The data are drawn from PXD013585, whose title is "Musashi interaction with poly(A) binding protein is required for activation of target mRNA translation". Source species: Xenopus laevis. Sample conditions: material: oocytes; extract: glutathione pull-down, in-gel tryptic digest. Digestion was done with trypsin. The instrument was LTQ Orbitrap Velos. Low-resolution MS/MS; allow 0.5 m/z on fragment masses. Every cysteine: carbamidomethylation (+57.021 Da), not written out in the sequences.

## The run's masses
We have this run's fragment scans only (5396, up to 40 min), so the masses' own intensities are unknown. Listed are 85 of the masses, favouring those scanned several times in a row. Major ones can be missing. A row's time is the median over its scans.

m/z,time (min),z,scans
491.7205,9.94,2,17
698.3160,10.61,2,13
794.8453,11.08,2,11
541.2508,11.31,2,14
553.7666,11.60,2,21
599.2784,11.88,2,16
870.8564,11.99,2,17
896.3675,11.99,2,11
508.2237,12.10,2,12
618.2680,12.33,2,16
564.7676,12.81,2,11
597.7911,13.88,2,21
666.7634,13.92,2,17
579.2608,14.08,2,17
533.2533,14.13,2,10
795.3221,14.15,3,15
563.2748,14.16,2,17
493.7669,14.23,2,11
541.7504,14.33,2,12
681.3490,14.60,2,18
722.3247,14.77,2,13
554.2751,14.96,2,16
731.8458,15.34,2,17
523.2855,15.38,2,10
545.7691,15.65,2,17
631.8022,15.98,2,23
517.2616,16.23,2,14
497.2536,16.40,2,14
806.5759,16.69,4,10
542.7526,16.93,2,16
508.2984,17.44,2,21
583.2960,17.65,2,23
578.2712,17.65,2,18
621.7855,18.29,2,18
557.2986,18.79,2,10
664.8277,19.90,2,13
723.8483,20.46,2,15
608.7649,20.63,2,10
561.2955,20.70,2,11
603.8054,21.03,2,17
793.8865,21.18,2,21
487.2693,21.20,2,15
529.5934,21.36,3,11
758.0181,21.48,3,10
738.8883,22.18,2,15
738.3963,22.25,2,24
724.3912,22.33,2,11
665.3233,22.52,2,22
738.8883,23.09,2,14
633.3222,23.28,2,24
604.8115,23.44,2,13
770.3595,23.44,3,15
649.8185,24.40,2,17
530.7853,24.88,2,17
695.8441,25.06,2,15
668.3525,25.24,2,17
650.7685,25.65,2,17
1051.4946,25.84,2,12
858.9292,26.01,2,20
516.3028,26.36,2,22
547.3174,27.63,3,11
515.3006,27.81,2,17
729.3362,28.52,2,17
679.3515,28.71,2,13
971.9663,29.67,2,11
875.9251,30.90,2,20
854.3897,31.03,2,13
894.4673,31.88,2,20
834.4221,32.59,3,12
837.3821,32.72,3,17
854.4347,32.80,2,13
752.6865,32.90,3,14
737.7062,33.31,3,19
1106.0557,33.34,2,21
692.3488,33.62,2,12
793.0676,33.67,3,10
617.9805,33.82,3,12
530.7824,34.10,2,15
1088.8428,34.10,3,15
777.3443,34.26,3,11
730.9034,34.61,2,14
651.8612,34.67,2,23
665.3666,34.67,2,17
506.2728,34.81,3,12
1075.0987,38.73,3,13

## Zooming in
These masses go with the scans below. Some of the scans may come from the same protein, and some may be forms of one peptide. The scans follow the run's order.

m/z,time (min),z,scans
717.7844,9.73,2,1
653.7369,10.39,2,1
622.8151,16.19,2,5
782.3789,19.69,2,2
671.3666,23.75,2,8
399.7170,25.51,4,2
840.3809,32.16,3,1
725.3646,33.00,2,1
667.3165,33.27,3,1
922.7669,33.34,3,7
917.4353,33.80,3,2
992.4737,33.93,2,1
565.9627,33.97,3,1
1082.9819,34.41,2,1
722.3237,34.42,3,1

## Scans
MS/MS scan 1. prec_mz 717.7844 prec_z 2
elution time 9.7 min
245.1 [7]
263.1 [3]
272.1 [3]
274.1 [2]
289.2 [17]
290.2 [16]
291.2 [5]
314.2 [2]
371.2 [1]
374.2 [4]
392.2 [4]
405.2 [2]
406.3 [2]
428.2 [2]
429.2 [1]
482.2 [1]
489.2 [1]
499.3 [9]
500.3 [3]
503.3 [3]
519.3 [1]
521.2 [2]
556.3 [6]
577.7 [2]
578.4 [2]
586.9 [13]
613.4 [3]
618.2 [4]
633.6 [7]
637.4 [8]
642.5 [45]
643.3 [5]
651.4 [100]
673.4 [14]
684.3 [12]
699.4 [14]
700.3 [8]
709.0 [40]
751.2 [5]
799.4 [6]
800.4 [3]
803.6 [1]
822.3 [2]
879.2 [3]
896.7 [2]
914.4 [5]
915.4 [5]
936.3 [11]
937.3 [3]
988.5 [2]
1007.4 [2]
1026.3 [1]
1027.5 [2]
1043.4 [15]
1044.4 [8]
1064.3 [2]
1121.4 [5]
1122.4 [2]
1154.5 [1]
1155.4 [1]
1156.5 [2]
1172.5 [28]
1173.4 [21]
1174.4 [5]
Peaks accounted for: y2 at 263.1; y3 at 392.2; y4 at 521.2; y6 at 751.2; y8 at 879.2; y9 at 936.3; y11 at 1064.3; y12 at 1121.4; b3 at 314.2; b4 at 371.2; b5 at 428.2; b6 at 499.3; b7 at 556.3; b8 at 613.4; b9 at 684.3; b10 at 799.4; b11 at 914.4; b12 at 1043.4; b13 at 1172.5; b13 2+ at 586.9; b14 2+ at 651.4; y2-H2O at 245.1; y3-H2O at 374.2; y5-H2O at 618.2; b6-NH3 at 482.2; b13-H2O at 1154.5; b14-H2O 2+ at 642.5; parent-H2O 2+ at 709.0; b6 M+1 at 500.3; b10 M+1 at 800.4; y9 M+1 at 937.3; b12 M+1 at 1044.4; y12 M+1 at 1122.4; b13 M+1 at 1173.4
Peptide candidates:
1. KGQGGAGGADDEEED: 99%
Source protein: Small ribosomal subunit protein uS4 (rps9.S, Q6GNX6)

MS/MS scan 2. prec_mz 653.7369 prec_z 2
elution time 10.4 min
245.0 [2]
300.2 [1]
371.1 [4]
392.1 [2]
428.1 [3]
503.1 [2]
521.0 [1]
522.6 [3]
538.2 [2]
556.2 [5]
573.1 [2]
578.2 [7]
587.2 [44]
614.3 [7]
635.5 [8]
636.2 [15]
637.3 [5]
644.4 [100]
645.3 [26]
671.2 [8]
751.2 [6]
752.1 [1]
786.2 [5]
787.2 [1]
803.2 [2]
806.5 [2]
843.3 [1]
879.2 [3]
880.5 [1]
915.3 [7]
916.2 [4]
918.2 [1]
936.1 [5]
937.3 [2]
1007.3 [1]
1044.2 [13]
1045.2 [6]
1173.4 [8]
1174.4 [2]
Relative to scan 1, this peptide measures about 128.10 Da lighter. The peaks in common include scan 1's y3, y6, y8 and y9. Moved by the same mass: that scan's b6 to 371.1 (b5 here), b7 to 428.1 (b6 here), b9 to 556.2 (b8 here), b10 to 671.2 (b9 here), b11 to 786.2 (b10 here).
Peaks accounted for: y3 at 392.1; y5 at 636.2; y6 at 751.2; y8 at 879.2; y9 at 936.1; b5 at 371.1; b6 at 428.1; b8 at 556.2; b9 at 671.2; b10 at 786.2; b11 at 915.3; b12 at 1044.2; b13 at 1173.4; b8-H2O at 538.2; parent-H2O 2+ at 644.4; y5 M+1 at 637.3; y6 M+1 at 752.1; b10 M+1 at 787.2; b11 M+1 at 916.2; y9 M+1 at 937.3; b12 M+1 at 1045.2; b13 M+1 at 1174.4
Peptide candidates:
1. GQGGAGGADDEEED: 99%
Source protein: Small ribosomal subunit protein uS4 (rps9.S, Q6GNX6)

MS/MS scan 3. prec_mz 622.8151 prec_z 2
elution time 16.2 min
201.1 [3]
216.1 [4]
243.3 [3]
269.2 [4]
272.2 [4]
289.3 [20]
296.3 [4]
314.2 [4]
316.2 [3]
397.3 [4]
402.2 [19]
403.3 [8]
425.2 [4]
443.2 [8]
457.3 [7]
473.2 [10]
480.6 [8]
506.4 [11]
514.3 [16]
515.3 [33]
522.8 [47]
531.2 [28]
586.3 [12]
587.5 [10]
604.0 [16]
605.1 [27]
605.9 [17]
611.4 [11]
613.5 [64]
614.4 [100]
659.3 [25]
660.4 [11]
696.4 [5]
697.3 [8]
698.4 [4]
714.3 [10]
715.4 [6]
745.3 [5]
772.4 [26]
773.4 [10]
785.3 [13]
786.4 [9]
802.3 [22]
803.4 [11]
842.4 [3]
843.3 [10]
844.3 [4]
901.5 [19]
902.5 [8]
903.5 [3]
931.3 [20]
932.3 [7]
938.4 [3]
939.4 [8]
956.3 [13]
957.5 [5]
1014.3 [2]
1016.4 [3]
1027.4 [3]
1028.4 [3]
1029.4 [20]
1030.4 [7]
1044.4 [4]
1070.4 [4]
Peaks accounted for: y3 at 289.3; y6 at 531.2; y7 at 659.3; y11 at 1044.4; y11 2+ at 522.8; b6 at 586.3; b7 at 714.3; b9 at 842.4; b10 at 956.3; y3-NH3 at 272.2; y5-NH3 at 457.3; b7-H2O at 696.4; b7-NH3 at 697.3; b10-H2O at 938.4; b10-NH3 at 939.4; a12 at 1070.4; parent-H2O 2+ at 613.5; y7 M+1 at 660.4; b7 M+1 at 715.4; b10 M+1 at 957.5
Peptide candidates:
1. AEQAEGKGANAAK: 99%
Source protein: Glycine receptor subunit beta (glrb.L, A0A974DXN5)

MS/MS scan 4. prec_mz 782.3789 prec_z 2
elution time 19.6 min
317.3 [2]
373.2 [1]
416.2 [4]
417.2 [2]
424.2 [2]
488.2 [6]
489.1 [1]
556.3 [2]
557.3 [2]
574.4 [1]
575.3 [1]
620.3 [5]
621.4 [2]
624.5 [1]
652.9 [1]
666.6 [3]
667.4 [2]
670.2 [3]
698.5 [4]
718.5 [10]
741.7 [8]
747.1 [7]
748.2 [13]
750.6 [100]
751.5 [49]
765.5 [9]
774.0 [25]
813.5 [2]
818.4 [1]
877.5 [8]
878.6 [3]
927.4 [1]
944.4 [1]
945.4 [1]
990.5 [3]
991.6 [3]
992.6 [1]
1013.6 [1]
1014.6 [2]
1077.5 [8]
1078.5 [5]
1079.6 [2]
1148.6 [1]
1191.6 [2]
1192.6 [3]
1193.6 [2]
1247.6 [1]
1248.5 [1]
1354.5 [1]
Peaks accounted for: y3 at 317.3; y4 at 416.2; y6 at 620.3; y7 at 748.2; y8 at 877.5; y9 at 990.5; y10 at 1077.5; y11 at 1191.6; y13 2+ at 698.5; y14 2+ at 747.1; b9 at 944.4; b6-H2O at 556.3; b6-NH3 at 557.3; b7-NH3 at 670.2; y4 M+1 at 417.2; y6 M+1 at 621.4; y8 M+1 at 878.6; y10 M+1 at 1078.5
Peptide candidates:
1. APGM[+15.9949]NSIEQGM[+15.9949]VGLK: 98%
Source protein: YTH domain-containing family protein (ythdf1.S, A0A974BTF5)

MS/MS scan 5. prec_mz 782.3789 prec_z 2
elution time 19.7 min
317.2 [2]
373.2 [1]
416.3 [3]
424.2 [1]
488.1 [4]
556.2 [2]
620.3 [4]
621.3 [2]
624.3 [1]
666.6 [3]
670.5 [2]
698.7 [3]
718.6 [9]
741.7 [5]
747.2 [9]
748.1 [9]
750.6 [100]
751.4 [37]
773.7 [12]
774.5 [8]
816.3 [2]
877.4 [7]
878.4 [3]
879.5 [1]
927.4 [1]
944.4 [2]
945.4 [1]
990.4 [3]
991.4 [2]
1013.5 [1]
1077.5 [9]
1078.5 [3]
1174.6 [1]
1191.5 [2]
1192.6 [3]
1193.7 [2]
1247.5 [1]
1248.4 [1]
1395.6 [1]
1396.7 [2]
The same precursor as scan 4 and at about the same time. Shared peaks include scan 4's b9, y3, y4, y6, y8, y9, y10 and y14 2+.
Peaks accounted for: y3 at 317.2; y4 at 416.3; y6 at 620.3; y8 at 877.4; y9 at 990.4; y10 at 1077.5; y14 2+ at 747.2; b8 at 816.3; b9 at 944.4; b12 at 1247.5; y8 M+1 at 878.4; b9 M+1 at 945.4; y9 M+1 at 991.4; y10 M+1 at 1078.5
Peptide candidates:
1. APGM[+15.9949]NSIEQGM[+15.9949]VGLK: 99%
Source protein: YTH domain-containing family protein (ythdf1.S, A0A974BTF5)

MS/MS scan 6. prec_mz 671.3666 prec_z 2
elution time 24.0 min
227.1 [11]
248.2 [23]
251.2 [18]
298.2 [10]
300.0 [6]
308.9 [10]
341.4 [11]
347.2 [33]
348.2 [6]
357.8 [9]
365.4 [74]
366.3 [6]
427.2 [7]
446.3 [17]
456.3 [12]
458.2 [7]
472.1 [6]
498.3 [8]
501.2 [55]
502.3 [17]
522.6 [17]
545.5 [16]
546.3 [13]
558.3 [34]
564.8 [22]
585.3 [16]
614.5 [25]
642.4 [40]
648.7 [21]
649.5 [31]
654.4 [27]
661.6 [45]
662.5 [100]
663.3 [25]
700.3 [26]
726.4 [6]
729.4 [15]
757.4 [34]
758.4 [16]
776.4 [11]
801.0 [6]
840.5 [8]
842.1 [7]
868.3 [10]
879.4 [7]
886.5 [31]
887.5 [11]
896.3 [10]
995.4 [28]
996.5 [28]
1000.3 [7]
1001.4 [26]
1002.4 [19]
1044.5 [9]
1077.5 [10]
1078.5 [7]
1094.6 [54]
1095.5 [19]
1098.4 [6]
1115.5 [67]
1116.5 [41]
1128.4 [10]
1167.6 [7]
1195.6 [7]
Peaks accounted for: y6 at 700.3; y7 at 757.4; b5 at 498.3; b7 at 642.4; b12 at 1195.6; a8 at 729.4; a12 at 1167.6; b6 or y5 at 585.3; parent-H2O 2+ at 662.5; y7 M+1 at 758.4
Peptide candidates:
1. IDGVLSGDPLDLK: 40%
2. LLIEFSYELSK: 15%
More than one sequence is compatible with the scan.
Source protein: Polyamine-transporting ATPase 13A3 (atp13a3.L, A0A8J1KSN9), if the peptide is right

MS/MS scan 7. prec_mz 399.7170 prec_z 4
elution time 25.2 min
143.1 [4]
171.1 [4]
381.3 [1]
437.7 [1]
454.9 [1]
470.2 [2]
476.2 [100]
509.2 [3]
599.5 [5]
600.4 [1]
Peaks accounted for: y10 2+ at 599.5; y12 3+ at 476.2; y13 3+ at 509.2; b2 at 171.1; a2 at 143.1
Peptide candidates:
1. AVDLPHM[+15.9949]DIEALKK: 90%
Source protein: Large ribosomal subunit protein uL1 (rpl10a, Q7ZYS8)

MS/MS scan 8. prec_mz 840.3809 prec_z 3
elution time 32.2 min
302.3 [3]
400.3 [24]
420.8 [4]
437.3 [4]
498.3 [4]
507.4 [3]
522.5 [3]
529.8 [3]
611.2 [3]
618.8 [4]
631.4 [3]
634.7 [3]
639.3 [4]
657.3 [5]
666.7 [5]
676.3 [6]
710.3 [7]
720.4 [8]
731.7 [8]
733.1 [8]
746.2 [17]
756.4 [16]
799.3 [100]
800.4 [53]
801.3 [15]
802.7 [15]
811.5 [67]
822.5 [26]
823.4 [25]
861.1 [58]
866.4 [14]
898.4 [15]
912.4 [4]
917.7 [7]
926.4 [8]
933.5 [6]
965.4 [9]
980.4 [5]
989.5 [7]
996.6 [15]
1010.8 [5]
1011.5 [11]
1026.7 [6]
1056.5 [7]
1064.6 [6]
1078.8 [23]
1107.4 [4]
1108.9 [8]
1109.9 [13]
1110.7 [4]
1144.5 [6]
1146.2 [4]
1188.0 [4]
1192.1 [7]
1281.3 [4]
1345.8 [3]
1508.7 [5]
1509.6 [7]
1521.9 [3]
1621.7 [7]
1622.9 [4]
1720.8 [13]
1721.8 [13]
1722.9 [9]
Peaks accounted for: y6 at 733.1; y14 at 1621.7; y14 2+ at 811.5; b9 at 898.4; b15 2+ at 756.4; a7 at 676.3; y14-H2O 2+ or y14-NH3 2+ at 802.7
Peptide candidates:
1. ISSM[+15.9949]APTPPQGEIDADCMDVNVR: 45%
Source protein: Neurogenic locus notch homolog protein 1 (notch1.L, A0A1L8F627), if the peptide is right

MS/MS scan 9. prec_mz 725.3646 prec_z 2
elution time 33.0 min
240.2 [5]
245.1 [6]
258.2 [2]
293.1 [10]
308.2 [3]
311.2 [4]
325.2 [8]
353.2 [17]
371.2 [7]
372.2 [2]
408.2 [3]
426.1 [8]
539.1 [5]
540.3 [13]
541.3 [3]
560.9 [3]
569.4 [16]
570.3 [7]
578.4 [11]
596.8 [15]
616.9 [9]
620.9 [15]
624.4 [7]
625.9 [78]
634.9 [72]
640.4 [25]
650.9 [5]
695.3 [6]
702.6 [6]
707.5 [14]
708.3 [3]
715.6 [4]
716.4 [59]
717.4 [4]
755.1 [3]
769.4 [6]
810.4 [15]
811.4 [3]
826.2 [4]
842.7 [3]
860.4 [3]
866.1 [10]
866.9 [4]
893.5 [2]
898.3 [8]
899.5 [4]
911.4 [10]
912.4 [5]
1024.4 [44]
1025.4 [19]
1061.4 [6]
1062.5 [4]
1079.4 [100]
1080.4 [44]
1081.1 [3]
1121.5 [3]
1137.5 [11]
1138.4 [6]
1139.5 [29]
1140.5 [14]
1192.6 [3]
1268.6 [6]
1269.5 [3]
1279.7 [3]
Peaks accounted for: y2 at 311.2; y3 at 426.1; y4 at 539.1; y6 at 755.1; y7 at 826.2; y9 at 1079.4; y9 2+ at 540.3; y10 at 1192.6; y10 2+ at 596.8; y11 at 1279.7; b3 at 258.2; b4 at 371.2; b6 at 624.4; b7 at 695.3; b8 at 810.4; b9 at 911.4; b10 at 1024.4; b11 at 1139.5; b12 at 1268.6; b12 2+ at 634.9; y2-H2O at 293.1; y9-H2O at 1061.4; b3-H2O at 240.2; b4-H2O at 353.2; b9-H2O at 893.5; b11-H2O at 1121.5; b12-H2O 2+ at 625.9; y11 2+ or y5 at 640.4; parent-H2O 2+ at 716.4; b4 M+1 at 372.2; b8 M+1 at 811.4; b9 M+1 at 912.4; b10 M+1 at 1025.4; y9 M+1 at 1080.4; b11 M+1 at 1140.5; b12 M+1 at 1269.5
Peptide candidates:
1. GLSIPRADTLDEY: 99%
Source protein: U6 snRNA-associated Sm-like protein LSm1 (lsm1.L, A5D8N1)

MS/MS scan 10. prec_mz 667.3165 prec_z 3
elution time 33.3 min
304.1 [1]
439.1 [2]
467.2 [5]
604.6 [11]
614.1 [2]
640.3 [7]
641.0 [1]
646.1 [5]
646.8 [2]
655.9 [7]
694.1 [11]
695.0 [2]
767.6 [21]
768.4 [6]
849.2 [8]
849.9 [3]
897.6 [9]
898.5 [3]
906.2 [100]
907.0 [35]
Peaks accounted for: y13 2+ at 694.1; y14 2+ at 767.6; y15 2+ at 849.2; y16 2+ at 906.2; y16 3+ at 604.6; b2 at 304.1; b3 at 467.2; b4 at 614.1
Peptide candidates:
1. [+42.0106]-M[+15.9949]NYM[+15.9949]PGTASLIEDIDKK: 90%
Source protein: U6 snRNA-associated Sm-like protein LSm1 (lsm1.L, A5D8N1)

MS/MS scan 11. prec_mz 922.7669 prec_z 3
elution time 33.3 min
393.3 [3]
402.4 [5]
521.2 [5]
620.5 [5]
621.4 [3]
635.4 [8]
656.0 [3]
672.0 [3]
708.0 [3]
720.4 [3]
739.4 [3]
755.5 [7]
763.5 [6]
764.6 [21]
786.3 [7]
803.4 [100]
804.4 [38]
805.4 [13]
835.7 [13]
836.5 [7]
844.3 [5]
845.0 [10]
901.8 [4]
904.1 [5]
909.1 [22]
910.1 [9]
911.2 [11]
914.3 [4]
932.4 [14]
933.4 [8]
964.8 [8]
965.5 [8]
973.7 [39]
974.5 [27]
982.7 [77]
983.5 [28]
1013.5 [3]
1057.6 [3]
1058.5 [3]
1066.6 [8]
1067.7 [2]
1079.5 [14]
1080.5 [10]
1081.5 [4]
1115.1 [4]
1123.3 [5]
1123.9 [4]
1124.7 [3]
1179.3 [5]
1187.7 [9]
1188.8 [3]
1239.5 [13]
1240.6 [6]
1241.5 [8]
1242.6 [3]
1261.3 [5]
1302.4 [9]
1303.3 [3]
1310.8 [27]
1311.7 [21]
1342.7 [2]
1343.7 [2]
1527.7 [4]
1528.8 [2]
Peaks accounted for: y3 at 393.3; y4 at 521.2; y5 at 635.4; y7 at 803.4; y7 2+ at 402.4; y8 at 932.4; y9 at 1079.5; y10 at 1239.5; y11 2+ at 656.0; y13 2+ at 763.5; b9 at 1013.5; b11 at 1241.5; b12 at 1342.7; b12 2+ at 672.0; b14 at 1527.7; b14 2+ at 764.6; b15 2+ at 844.3; b17 2+ at 982.7; b19 2+ at 1066.6; b21 2+ at 1187.7; b23 2+ at 1310.8; y20-H2O 2+ at 1124.7; b16-H2O 2+ at 909.1; b17-H2O 2+ at 973.7; b19-H2O 2+ at 1057.6; y7 M+1 at 804.4; y8 M+1 at 933.4; y9 M+1 at 1080.5; y10 M+1 at 1240.6; b11 M+1 at 1242.6; b12 M+1 at 1343.7; b14 M+1 at 1528.8
Peptide candidates:
1. AYHEQLTVADITNACFEPANQM[+15.9949]VK: 75%
2. AYHEQLSVAEITNACFEPANQM[+15.9949]VK: 20%
More than one sequence is compatible with the scan.
Source protein: Tubulin alpha chain (tuba, P08537), if the peptide is right

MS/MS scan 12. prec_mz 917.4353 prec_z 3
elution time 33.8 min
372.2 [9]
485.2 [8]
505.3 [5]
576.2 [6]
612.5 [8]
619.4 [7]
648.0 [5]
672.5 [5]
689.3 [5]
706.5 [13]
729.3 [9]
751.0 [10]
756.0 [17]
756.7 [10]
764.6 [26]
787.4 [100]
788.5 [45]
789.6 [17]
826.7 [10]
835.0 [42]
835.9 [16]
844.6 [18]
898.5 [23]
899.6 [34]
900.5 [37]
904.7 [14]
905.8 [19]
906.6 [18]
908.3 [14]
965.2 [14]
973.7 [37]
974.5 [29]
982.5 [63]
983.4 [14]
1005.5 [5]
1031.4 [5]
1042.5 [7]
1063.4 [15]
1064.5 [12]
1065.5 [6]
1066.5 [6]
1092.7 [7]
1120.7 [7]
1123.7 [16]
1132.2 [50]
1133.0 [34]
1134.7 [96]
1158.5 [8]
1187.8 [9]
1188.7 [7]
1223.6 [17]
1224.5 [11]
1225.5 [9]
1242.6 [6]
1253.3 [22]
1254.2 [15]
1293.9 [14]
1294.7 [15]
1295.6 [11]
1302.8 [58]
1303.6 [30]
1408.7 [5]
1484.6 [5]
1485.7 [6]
Peaks accounted for: y4 at 505.3; y5 at 619.4; y7 at 787.4; y9 at 1063.4; y10 at 1223.6; y11 at 1294.7; y11 2+ at 648.0; y12 at 1408.7; y18 2+ at 1005.5; b3 at 372.2; b13 2+ at 729.3; b14 2+ at 764.6; b15 2+ at 844.6; b17 2+ at 982.5; b18 2+ at 1031.4; b20 2+ at 1123.7; b21 2+ at 1187.8; b22 2+ at 1253.3; b23 2+ at 1302.8; y8-H2O at 898.5; b17-H2O 2+ at 973.7; y10 2+ or b11-H2O 2+ at 612.5; b23-H2O 2+ or b23-NH3 2+ at 1293.9; y7 M+1 at 788.5; y9 M+1 at 1064.5; y10 M+1 at 1224.5; y11 M+1 at 1295.6
Peptide candidates:
1. AYHEQLTVADITNACFEPANQMVK: 75%
2. AYHEQLSVAEITNACFEPANQMVK: 25%
More than one sequence is compatible with the scan.
Source protein: Tubulin alpha chain (tuba, P08537), if the peptide is right

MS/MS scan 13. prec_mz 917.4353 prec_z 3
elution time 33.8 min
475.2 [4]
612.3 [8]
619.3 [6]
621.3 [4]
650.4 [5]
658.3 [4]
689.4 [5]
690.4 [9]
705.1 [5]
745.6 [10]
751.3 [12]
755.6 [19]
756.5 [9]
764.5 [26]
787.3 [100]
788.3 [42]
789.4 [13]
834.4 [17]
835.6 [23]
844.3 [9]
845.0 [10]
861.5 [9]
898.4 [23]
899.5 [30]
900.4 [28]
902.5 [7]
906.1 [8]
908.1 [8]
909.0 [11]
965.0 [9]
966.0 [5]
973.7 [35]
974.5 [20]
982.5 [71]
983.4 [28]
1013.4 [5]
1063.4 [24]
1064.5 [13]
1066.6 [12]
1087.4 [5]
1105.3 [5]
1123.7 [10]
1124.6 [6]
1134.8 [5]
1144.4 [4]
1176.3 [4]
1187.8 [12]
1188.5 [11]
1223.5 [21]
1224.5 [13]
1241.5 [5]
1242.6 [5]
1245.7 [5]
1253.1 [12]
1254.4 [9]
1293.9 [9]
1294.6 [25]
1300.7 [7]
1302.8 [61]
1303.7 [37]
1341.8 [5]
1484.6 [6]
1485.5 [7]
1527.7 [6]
Peaks accounted for: y5 at 619.3; y6 at 690.4; y7 at 787.3; y9 at 1063.4; y10 at 1223.5; y11 at 1294.6; y12 2+ at 705.1; b9 at 1013.4; b11 at 1241.5; b11 2+ at 621.3; b14 at 1527.7; b14 2+ at 764.5; b15 2+ at 844.3; b17 2+ at 982.5; b19 2+ at 1066.6; b20 2+ at 1123.7; b21 2+ at 1187.8; b22 2+ at 1253.1; b23 2+ at 1302.8; y8-H2O at 898.4; b15-H2O 2+ at 835.6; b16-H2O 2+ at 909.0; b17-H2O 2+ at 973.7; y13 2+ or b14-H2O 2+ at 755.6; y7 M+1 at 788.3; y9 M+1 at 1064.5; y10 M+1 at 1224.5; b11 M+1 at 1242.6
Peptide candidates:
1. AYHEQLTVADITNACFEPANQMVK: 75%
2. AYHEQLSVAEITNACFEPANQMVK: 25%
More than one sequence is compatible with the scan.
Source protein: Tubulin alpha chain (tuba, P08537), if the peptide is right

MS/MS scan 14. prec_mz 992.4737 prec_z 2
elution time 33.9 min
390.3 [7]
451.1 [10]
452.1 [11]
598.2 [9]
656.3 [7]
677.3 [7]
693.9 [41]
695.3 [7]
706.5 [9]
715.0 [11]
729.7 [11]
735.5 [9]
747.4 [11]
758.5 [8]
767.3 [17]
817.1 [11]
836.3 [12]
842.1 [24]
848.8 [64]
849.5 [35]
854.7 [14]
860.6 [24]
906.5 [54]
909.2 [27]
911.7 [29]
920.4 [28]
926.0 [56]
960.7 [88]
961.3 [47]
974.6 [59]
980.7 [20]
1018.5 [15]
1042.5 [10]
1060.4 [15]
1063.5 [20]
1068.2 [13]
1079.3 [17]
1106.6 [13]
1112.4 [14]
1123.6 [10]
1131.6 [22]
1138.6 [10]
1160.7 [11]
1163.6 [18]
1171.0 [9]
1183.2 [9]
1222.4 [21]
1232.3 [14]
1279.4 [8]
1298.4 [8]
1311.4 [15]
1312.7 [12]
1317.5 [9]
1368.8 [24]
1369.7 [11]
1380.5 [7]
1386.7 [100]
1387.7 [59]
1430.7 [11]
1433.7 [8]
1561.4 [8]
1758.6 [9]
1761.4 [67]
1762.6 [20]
Against scan 10, the neutral mass is about 15.99 Da lighter. The peaks in common include scan 10's y13 2+, y14 2+ and y15 2+. Moved by the same mass: that scan's b3 to 451.1, b4 to 598.2.
Peaks accounted for: y3 at 390.3; y6 at 747.4; y7 at 860.6; y9 at 1060.4; y10 at 1131.6; y13 at 1386.7; y13 2+ at 693.9; y14 2+ at 767.3; y15 2+ at 848.8; b3 at 451.1; b4 at 598.2; b5 at 695.3; y9-H2O at 1042.5; y13-H2O at 1368.8; b5-H2O at 677.3; b7-NH3 at 836.3; y13-H2O M+1 at 1369.7; y13 M+1 at 1387.7
Peptide candidates:
1. [+42.0106]-MNYM[+15.9949]PGTASLIEDIDKK: 99%
Source protein: U6 snRNA-associated Sm-like protein LSm1 (lsm1.L, A5D8N1)

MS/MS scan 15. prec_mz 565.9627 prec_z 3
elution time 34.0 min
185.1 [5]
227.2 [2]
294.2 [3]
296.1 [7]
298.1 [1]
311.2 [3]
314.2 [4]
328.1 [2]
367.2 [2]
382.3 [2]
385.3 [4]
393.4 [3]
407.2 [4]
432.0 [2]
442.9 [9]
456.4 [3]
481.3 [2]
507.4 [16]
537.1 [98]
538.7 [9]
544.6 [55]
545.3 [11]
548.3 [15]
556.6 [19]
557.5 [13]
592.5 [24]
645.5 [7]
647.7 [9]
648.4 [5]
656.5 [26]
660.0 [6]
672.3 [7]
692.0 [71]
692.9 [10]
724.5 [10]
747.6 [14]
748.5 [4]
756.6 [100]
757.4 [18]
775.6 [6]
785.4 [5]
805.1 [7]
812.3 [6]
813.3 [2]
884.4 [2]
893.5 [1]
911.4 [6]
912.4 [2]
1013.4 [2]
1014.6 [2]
Peaks accounted for: y2 at 294.2; y3 at 407.2; y4 at 544.6; y5 at 672.3; y6 at 785.4; y6 2+ at 393.4; y7 at 884.4; y7 2+ at 442.9; y8 at 1013.4; y8 2+ at 507.4; y9 2+ at 556.6; y10 2+ at 592.5; y11 2+ at 656.5; y12 2+ at 692.0; y13 2+ at 756.6; y14 2+ at 805.1; y14 3+ at 537.1; b2 at 185.1; b3 at 314.2; b4 at 385.3; b8 at 812.3; b9 at 911.4; b9 2+ at 456.4; b12 2+ at 645.5; b14 2+ at 775.6; y13-H2O 2+ at 747.6; b3-H2O at 296.1; y11-H2O 2+ or y11-NH3 2+ at 647.7; b8 M+1 at 813.3; b9 M+1 at 912.4; y8 M+1 at 1014.6
Peptide candidates:
1. SPEAQAVEVLQHLM[+15.9949]K: 99%
Source protein: Vitellogenin-A1 (LOC108714181, A0A1L8GLM1)

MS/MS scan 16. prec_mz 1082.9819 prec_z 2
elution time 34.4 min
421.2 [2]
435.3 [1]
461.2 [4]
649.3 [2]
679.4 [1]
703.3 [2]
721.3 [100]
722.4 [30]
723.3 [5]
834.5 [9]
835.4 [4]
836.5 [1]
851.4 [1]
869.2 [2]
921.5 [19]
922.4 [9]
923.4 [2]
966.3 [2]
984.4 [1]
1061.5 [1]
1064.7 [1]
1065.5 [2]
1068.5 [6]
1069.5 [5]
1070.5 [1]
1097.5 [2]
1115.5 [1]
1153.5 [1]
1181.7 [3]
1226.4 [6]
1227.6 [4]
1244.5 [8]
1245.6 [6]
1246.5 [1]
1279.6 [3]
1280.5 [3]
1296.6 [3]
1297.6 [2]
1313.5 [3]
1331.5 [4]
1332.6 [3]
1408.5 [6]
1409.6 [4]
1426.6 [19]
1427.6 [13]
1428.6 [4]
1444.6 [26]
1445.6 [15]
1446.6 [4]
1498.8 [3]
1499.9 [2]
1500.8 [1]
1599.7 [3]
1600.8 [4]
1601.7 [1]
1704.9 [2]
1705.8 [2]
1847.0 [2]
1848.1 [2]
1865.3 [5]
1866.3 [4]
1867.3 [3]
Peaks accounted for: y4 at 461.2; y6 at 721.3; y7 at 834.5; y8 at 921.5; y9 at 1068.5; y10 at 1181.7; y11 at 1296.6; y13 at 1498.8; y14 at 1599.7; b9 at 1097.5; b10 at 1244.5; b11 at 1331.5; b12 at 1444.6; y6-H2O at 703.3; y11-NH3 at 1279.6; b5-H2O at 649.3; b8-H2O at 966.3; b10-H2O at 1226.4; b11-H2O at 1313.5; b12-H2O at 1426.6; y6 M+1 at 722.4; y7 M+1 at 835.4; y8 M+1 at 922.4; b10-H2O M+1 at 1227.6; b10 M+1 at 1245.6; y11-NH3 M+1 at 1280.5; y11 M+1 at 1297.6; b11 M+1 at 1332.6; b12-H2O M+1 at 1427.6; b12 M+1 at 1445.6; y13 M+1 at 1499.9
Peptide candidates:
1. EYCITSDDLFSLPYCPGK: 99%
Source protein: Thioredoxin reductase 3 (txnrd3.S, A0A8J0QGF0)

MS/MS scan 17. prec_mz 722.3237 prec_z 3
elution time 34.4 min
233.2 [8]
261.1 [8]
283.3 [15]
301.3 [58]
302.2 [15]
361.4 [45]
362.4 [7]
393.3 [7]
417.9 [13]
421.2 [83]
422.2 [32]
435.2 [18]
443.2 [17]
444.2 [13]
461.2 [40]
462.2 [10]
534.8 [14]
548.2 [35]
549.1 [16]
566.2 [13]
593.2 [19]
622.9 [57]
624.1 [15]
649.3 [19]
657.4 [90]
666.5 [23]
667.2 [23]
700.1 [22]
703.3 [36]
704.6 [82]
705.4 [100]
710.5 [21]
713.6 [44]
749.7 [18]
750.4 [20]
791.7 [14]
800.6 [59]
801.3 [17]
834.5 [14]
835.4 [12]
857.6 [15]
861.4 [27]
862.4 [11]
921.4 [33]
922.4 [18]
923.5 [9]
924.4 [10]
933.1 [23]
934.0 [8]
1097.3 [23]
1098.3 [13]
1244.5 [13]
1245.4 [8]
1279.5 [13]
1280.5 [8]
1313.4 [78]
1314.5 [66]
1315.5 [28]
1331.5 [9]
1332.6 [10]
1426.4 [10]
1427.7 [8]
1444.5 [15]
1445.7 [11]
The same neutral mass as scan 16, in a different charge state and at about the same time. The peaks in common include scan 16's b9, b10, b11, b12, y4, y7 and y8.
Peaks accounted for: y3 at 301.3; y4 at 461.2; y6 2+ at 361.4; y7 at 834.5; y7 2+ at 417.9; y8 at 921.4; y9 2+ at 534.8; y13 2+ at 749.7; y14 2+ at 800.6; b4 at 566.2; b5 at 667.2; b9 at 1097.3; b10 at 1244.5; b10 2+ at 622.9; b11 at 1331.5; b11 2+ at 666.5; b12 at 1444.5; b15 2+ at 933.1; y4-H2O at 443.2; y6-H2O at 703.3; b4-H2O at 548.2; b11-H2O 2+ at 657.4; b3-H2O or b7 2+ at 435.2; b5-H2O or y11 2+ at 649.3; y4 M+1 at 462.2; b4-H2O M+1 at 549.1; y8 M+1 at 922.4; b9 M+1 at 1098.3; b10 M+1 at 1245.4; b12 M+1 at 1445.7
Peptide candidates:
1. EYCITSDDLFSLPYCPGK: 99%
Source protein: Thioredoxin reductase 3 (txnrd3.S, A0A8J0QGF0)

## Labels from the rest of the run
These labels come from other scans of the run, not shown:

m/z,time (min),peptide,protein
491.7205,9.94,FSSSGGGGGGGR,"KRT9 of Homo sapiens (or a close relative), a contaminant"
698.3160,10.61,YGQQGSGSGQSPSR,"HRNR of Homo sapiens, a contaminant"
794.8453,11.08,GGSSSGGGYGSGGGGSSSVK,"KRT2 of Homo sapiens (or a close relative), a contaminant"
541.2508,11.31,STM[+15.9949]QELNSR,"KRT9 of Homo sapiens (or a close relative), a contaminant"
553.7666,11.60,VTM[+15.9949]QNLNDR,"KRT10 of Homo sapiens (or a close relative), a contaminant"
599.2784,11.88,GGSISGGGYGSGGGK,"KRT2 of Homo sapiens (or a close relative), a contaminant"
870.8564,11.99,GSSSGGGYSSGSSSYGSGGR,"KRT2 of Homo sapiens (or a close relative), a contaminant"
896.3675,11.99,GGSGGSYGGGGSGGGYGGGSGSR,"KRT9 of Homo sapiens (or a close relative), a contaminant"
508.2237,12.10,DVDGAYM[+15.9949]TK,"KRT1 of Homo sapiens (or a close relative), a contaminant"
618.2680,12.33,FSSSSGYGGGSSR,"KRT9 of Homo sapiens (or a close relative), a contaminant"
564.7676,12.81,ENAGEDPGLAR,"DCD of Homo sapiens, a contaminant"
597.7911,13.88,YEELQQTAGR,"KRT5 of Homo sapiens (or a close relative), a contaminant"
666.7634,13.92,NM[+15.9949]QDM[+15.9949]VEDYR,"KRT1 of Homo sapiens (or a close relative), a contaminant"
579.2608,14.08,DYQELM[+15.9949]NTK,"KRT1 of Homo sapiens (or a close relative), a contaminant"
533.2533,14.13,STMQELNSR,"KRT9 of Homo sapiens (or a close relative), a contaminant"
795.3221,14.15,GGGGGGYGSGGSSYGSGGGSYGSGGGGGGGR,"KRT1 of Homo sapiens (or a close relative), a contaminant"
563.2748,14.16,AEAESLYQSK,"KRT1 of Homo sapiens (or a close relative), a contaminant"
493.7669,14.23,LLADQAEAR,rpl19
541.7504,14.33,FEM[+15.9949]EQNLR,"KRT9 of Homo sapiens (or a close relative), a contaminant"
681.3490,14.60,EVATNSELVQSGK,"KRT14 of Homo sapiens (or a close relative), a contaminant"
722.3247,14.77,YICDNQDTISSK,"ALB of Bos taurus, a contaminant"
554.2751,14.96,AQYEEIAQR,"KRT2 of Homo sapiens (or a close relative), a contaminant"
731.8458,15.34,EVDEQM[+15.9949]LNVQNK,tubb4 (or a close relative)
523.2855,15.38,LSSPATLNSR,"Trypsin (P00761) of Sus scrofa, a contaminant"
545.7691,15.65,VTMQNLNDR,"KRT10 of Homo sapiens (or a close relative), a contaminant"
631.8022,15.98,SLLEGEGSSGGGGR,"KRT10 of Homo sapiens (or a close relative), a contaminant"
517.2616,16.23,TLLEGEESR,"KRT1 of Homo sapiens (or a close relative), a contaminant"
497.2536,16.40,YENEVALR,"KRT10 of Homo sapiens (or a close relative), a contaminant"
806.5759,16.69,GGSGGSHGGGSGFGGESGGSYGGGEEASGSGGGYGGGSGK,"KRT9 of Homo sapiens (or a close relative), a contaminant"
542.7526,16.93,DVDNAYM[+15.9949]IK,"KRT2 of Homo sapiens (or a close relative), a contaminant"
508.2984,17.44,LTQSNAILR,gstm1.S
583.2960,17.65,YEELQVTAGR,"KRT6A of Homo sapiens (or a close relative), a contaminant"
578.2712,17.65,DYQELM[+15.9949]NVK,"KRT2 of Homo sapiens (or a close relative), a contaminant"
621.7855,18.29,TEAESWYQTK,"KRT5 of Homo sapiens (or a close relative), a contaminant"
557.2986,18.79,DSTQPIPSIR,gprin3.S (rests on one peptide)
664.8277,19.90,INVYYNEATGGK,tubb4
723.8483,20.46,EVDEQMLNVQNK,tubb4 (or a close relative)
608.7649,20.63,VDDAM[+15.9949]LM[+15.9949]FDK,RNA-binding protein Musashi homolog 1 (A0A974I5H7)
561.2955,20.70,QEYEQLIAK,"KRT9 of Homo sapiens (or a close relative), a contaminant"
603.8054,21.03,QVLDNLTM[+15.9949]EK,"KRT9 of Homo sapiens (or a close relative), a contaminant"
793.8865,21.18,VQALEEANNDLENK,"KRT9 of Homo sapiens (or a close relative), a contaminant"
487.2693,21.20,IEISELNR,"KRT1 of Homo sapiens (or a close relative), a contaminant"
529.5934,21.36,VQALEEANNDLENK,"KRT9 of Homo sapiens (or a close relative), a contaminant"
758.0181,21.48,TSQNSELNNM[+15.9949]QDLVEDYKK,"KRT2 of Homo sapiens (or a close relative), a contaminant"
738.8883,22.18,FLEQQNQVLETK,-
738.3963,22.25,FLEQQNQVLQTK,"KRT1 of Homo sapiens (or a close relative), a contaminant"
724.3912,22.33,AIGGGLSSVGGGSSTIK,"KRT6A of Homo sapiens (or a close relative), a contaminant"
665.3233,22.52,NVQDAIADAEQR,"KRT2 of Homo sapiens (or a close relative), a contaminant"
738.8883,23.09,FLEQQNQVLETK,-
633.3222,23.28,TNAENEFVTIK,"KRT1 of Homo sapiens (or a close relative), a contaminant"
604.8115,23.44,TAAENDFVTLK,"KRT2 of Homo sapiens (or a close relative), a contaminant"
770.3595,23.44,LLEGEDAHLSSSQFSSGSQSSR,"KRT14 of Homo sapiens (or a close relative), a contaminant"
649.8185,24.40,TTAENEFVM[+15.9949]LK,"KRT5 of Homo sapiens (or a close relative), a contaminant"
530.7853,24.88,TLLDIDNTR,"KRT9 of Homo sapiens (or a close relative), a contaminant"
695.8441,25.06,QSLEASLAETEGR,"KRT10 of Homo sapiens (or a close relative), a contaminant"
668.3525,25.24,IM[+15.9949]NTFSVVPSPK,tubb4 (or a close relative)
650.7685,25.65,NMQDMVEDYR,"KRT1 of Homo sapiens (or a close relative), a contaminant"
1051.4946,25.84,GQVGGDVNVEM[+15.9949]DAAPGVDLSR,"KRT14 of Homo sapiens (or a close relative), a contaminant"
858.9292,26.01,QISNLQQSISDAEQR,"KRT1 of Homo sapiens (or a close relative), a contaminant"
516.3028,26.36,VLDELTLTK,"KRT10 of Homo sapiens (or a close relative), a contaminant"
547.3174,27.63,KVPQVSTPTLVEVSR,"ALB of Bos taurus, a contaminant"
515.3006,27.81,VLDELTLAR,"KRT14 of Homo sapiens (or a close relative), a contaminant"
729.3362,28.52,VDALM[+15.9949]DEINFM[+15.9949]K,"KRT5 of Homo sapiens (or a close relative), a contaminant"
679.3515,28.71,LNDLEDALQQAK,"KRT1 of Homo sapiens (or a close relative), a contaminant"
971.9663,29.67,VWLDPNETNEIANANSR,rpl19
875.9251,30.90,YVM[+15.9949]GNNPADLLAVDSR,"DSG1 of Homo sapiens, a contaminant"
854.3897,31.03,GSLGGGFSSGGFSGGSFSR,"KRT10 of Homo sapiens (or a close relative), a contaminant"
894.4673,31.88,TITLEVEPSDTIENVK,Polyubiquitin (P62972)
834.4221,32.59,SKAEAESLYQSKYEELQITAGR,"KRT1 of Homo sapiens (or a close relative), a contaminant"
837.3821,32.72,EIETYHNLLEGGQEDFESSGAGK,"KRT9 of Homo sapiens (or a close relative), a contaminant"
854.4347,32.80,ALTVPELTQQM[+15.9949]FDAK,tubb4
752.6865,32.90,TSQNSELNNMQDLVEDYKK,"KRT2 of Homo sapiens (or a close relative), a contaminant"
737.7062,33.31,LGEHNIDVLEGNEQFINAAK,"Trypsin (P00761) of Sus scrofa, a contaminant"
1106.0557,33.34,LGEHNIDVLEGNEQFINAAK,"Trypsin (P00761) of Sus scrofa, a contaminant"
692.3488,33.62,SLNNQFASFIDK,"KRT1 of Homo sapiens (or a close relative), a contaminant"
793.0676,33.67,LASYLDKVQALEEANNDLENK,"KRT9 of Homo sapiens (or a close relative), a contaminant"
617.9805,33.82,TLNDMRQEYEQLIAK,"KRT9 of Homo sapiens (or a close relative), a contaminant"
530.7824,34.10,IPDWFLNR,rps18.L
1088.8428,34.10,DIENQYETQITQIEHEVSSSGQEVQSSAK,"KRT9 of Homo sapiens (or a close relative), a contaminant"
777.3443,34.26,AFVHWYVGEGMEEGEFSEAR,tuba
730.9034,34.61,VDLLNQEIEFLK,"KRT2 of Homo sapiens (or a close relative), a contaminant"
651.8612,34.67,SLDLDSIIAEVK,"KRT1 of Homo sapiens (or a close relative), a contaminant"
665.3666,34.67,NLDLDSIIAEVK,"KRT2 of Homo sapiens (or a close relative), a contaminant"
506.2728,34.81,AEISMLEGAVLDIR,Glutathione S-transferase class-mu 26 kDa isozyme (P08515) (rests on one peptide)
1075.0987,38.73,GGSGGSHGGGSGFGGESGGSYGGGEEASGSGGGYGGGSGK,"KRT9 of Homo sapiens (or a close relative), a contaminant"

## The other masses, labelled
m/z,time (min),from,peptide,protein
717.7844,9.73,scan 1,KGQGGAGGADDEEED,rps9.S
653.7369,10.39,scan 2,GQGGAGGADDEEED,rps9.S
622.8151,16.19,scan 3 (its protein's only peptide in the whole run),AEQAEGKGANAAK,glrb.L (rests on one peptide)
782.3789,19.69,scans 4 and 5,APGM[+15.9949]NSIEQGM[+15.9949]VGLK,ythdf1.S
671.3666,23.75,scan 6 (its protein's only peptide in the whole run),IDGVLSGDPLDLK (only a guess),"atp13a3.L, if the peptide is right (rests on one peptide)"
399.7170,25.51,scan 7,AVDLPHM[+15.9949]DIEALKK,rpl10a
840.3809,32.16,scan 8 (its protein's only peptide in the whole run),ISSM[+15.9949]APTPPQGEIDADCMDVNVR (only a guess),"notch1.L, if the peptide is right (rests on one peptide)"
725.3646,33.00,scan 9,GLSIPRADTLDEY,lsm1.L
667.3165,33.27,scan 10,[+42.0106]-M[+15.9949]NYM[+15.9949]PGTASLIEDIDKK,lsm1.L
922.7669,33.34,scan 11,AYHEQLTVADITNACFEPANQM[+15.9949]VK (uncertain),"tuba, if the peptide is right"
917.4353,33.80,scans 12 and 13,AYHEQLTVADITNACFEPANQMVK (uncertain),"tuba, if the peptide is right"
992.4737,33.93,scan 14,[+42.0106]-MNYM[+15.9949]PGTASLIEDIDKK,lsm1.L
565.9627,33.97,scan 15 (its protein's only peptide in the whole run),SPEAQAVEVLQHLM[+15.9949]K,Vitellogenin-A1 (A0A1L8GLM1) (rests on one peptide)
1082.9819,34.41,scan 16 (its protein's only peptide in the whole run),EYCITSDDLFSLPYCPGK,txnrd3.S (rests on one peptide)
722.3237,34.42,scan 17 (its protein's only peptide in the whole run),EYCITSDDLFSLPYCPGK,txnrd3.S (rests on one peptide)

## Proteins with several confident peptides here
- Scans 1 and 2: 2 peptides of Small ribosomal subunit protein uS4 (rps9.S, Q6GNX6). These scans cover residues 180-194 of its 194 residues.
- Scans 9, 10 and 14: 2 peptides of U6 snRNA-associated Sm-like protein LSm1 (lsm1.L, A5D8N1). These scans cover residues 1-17 and 121-133 of its 133 residues.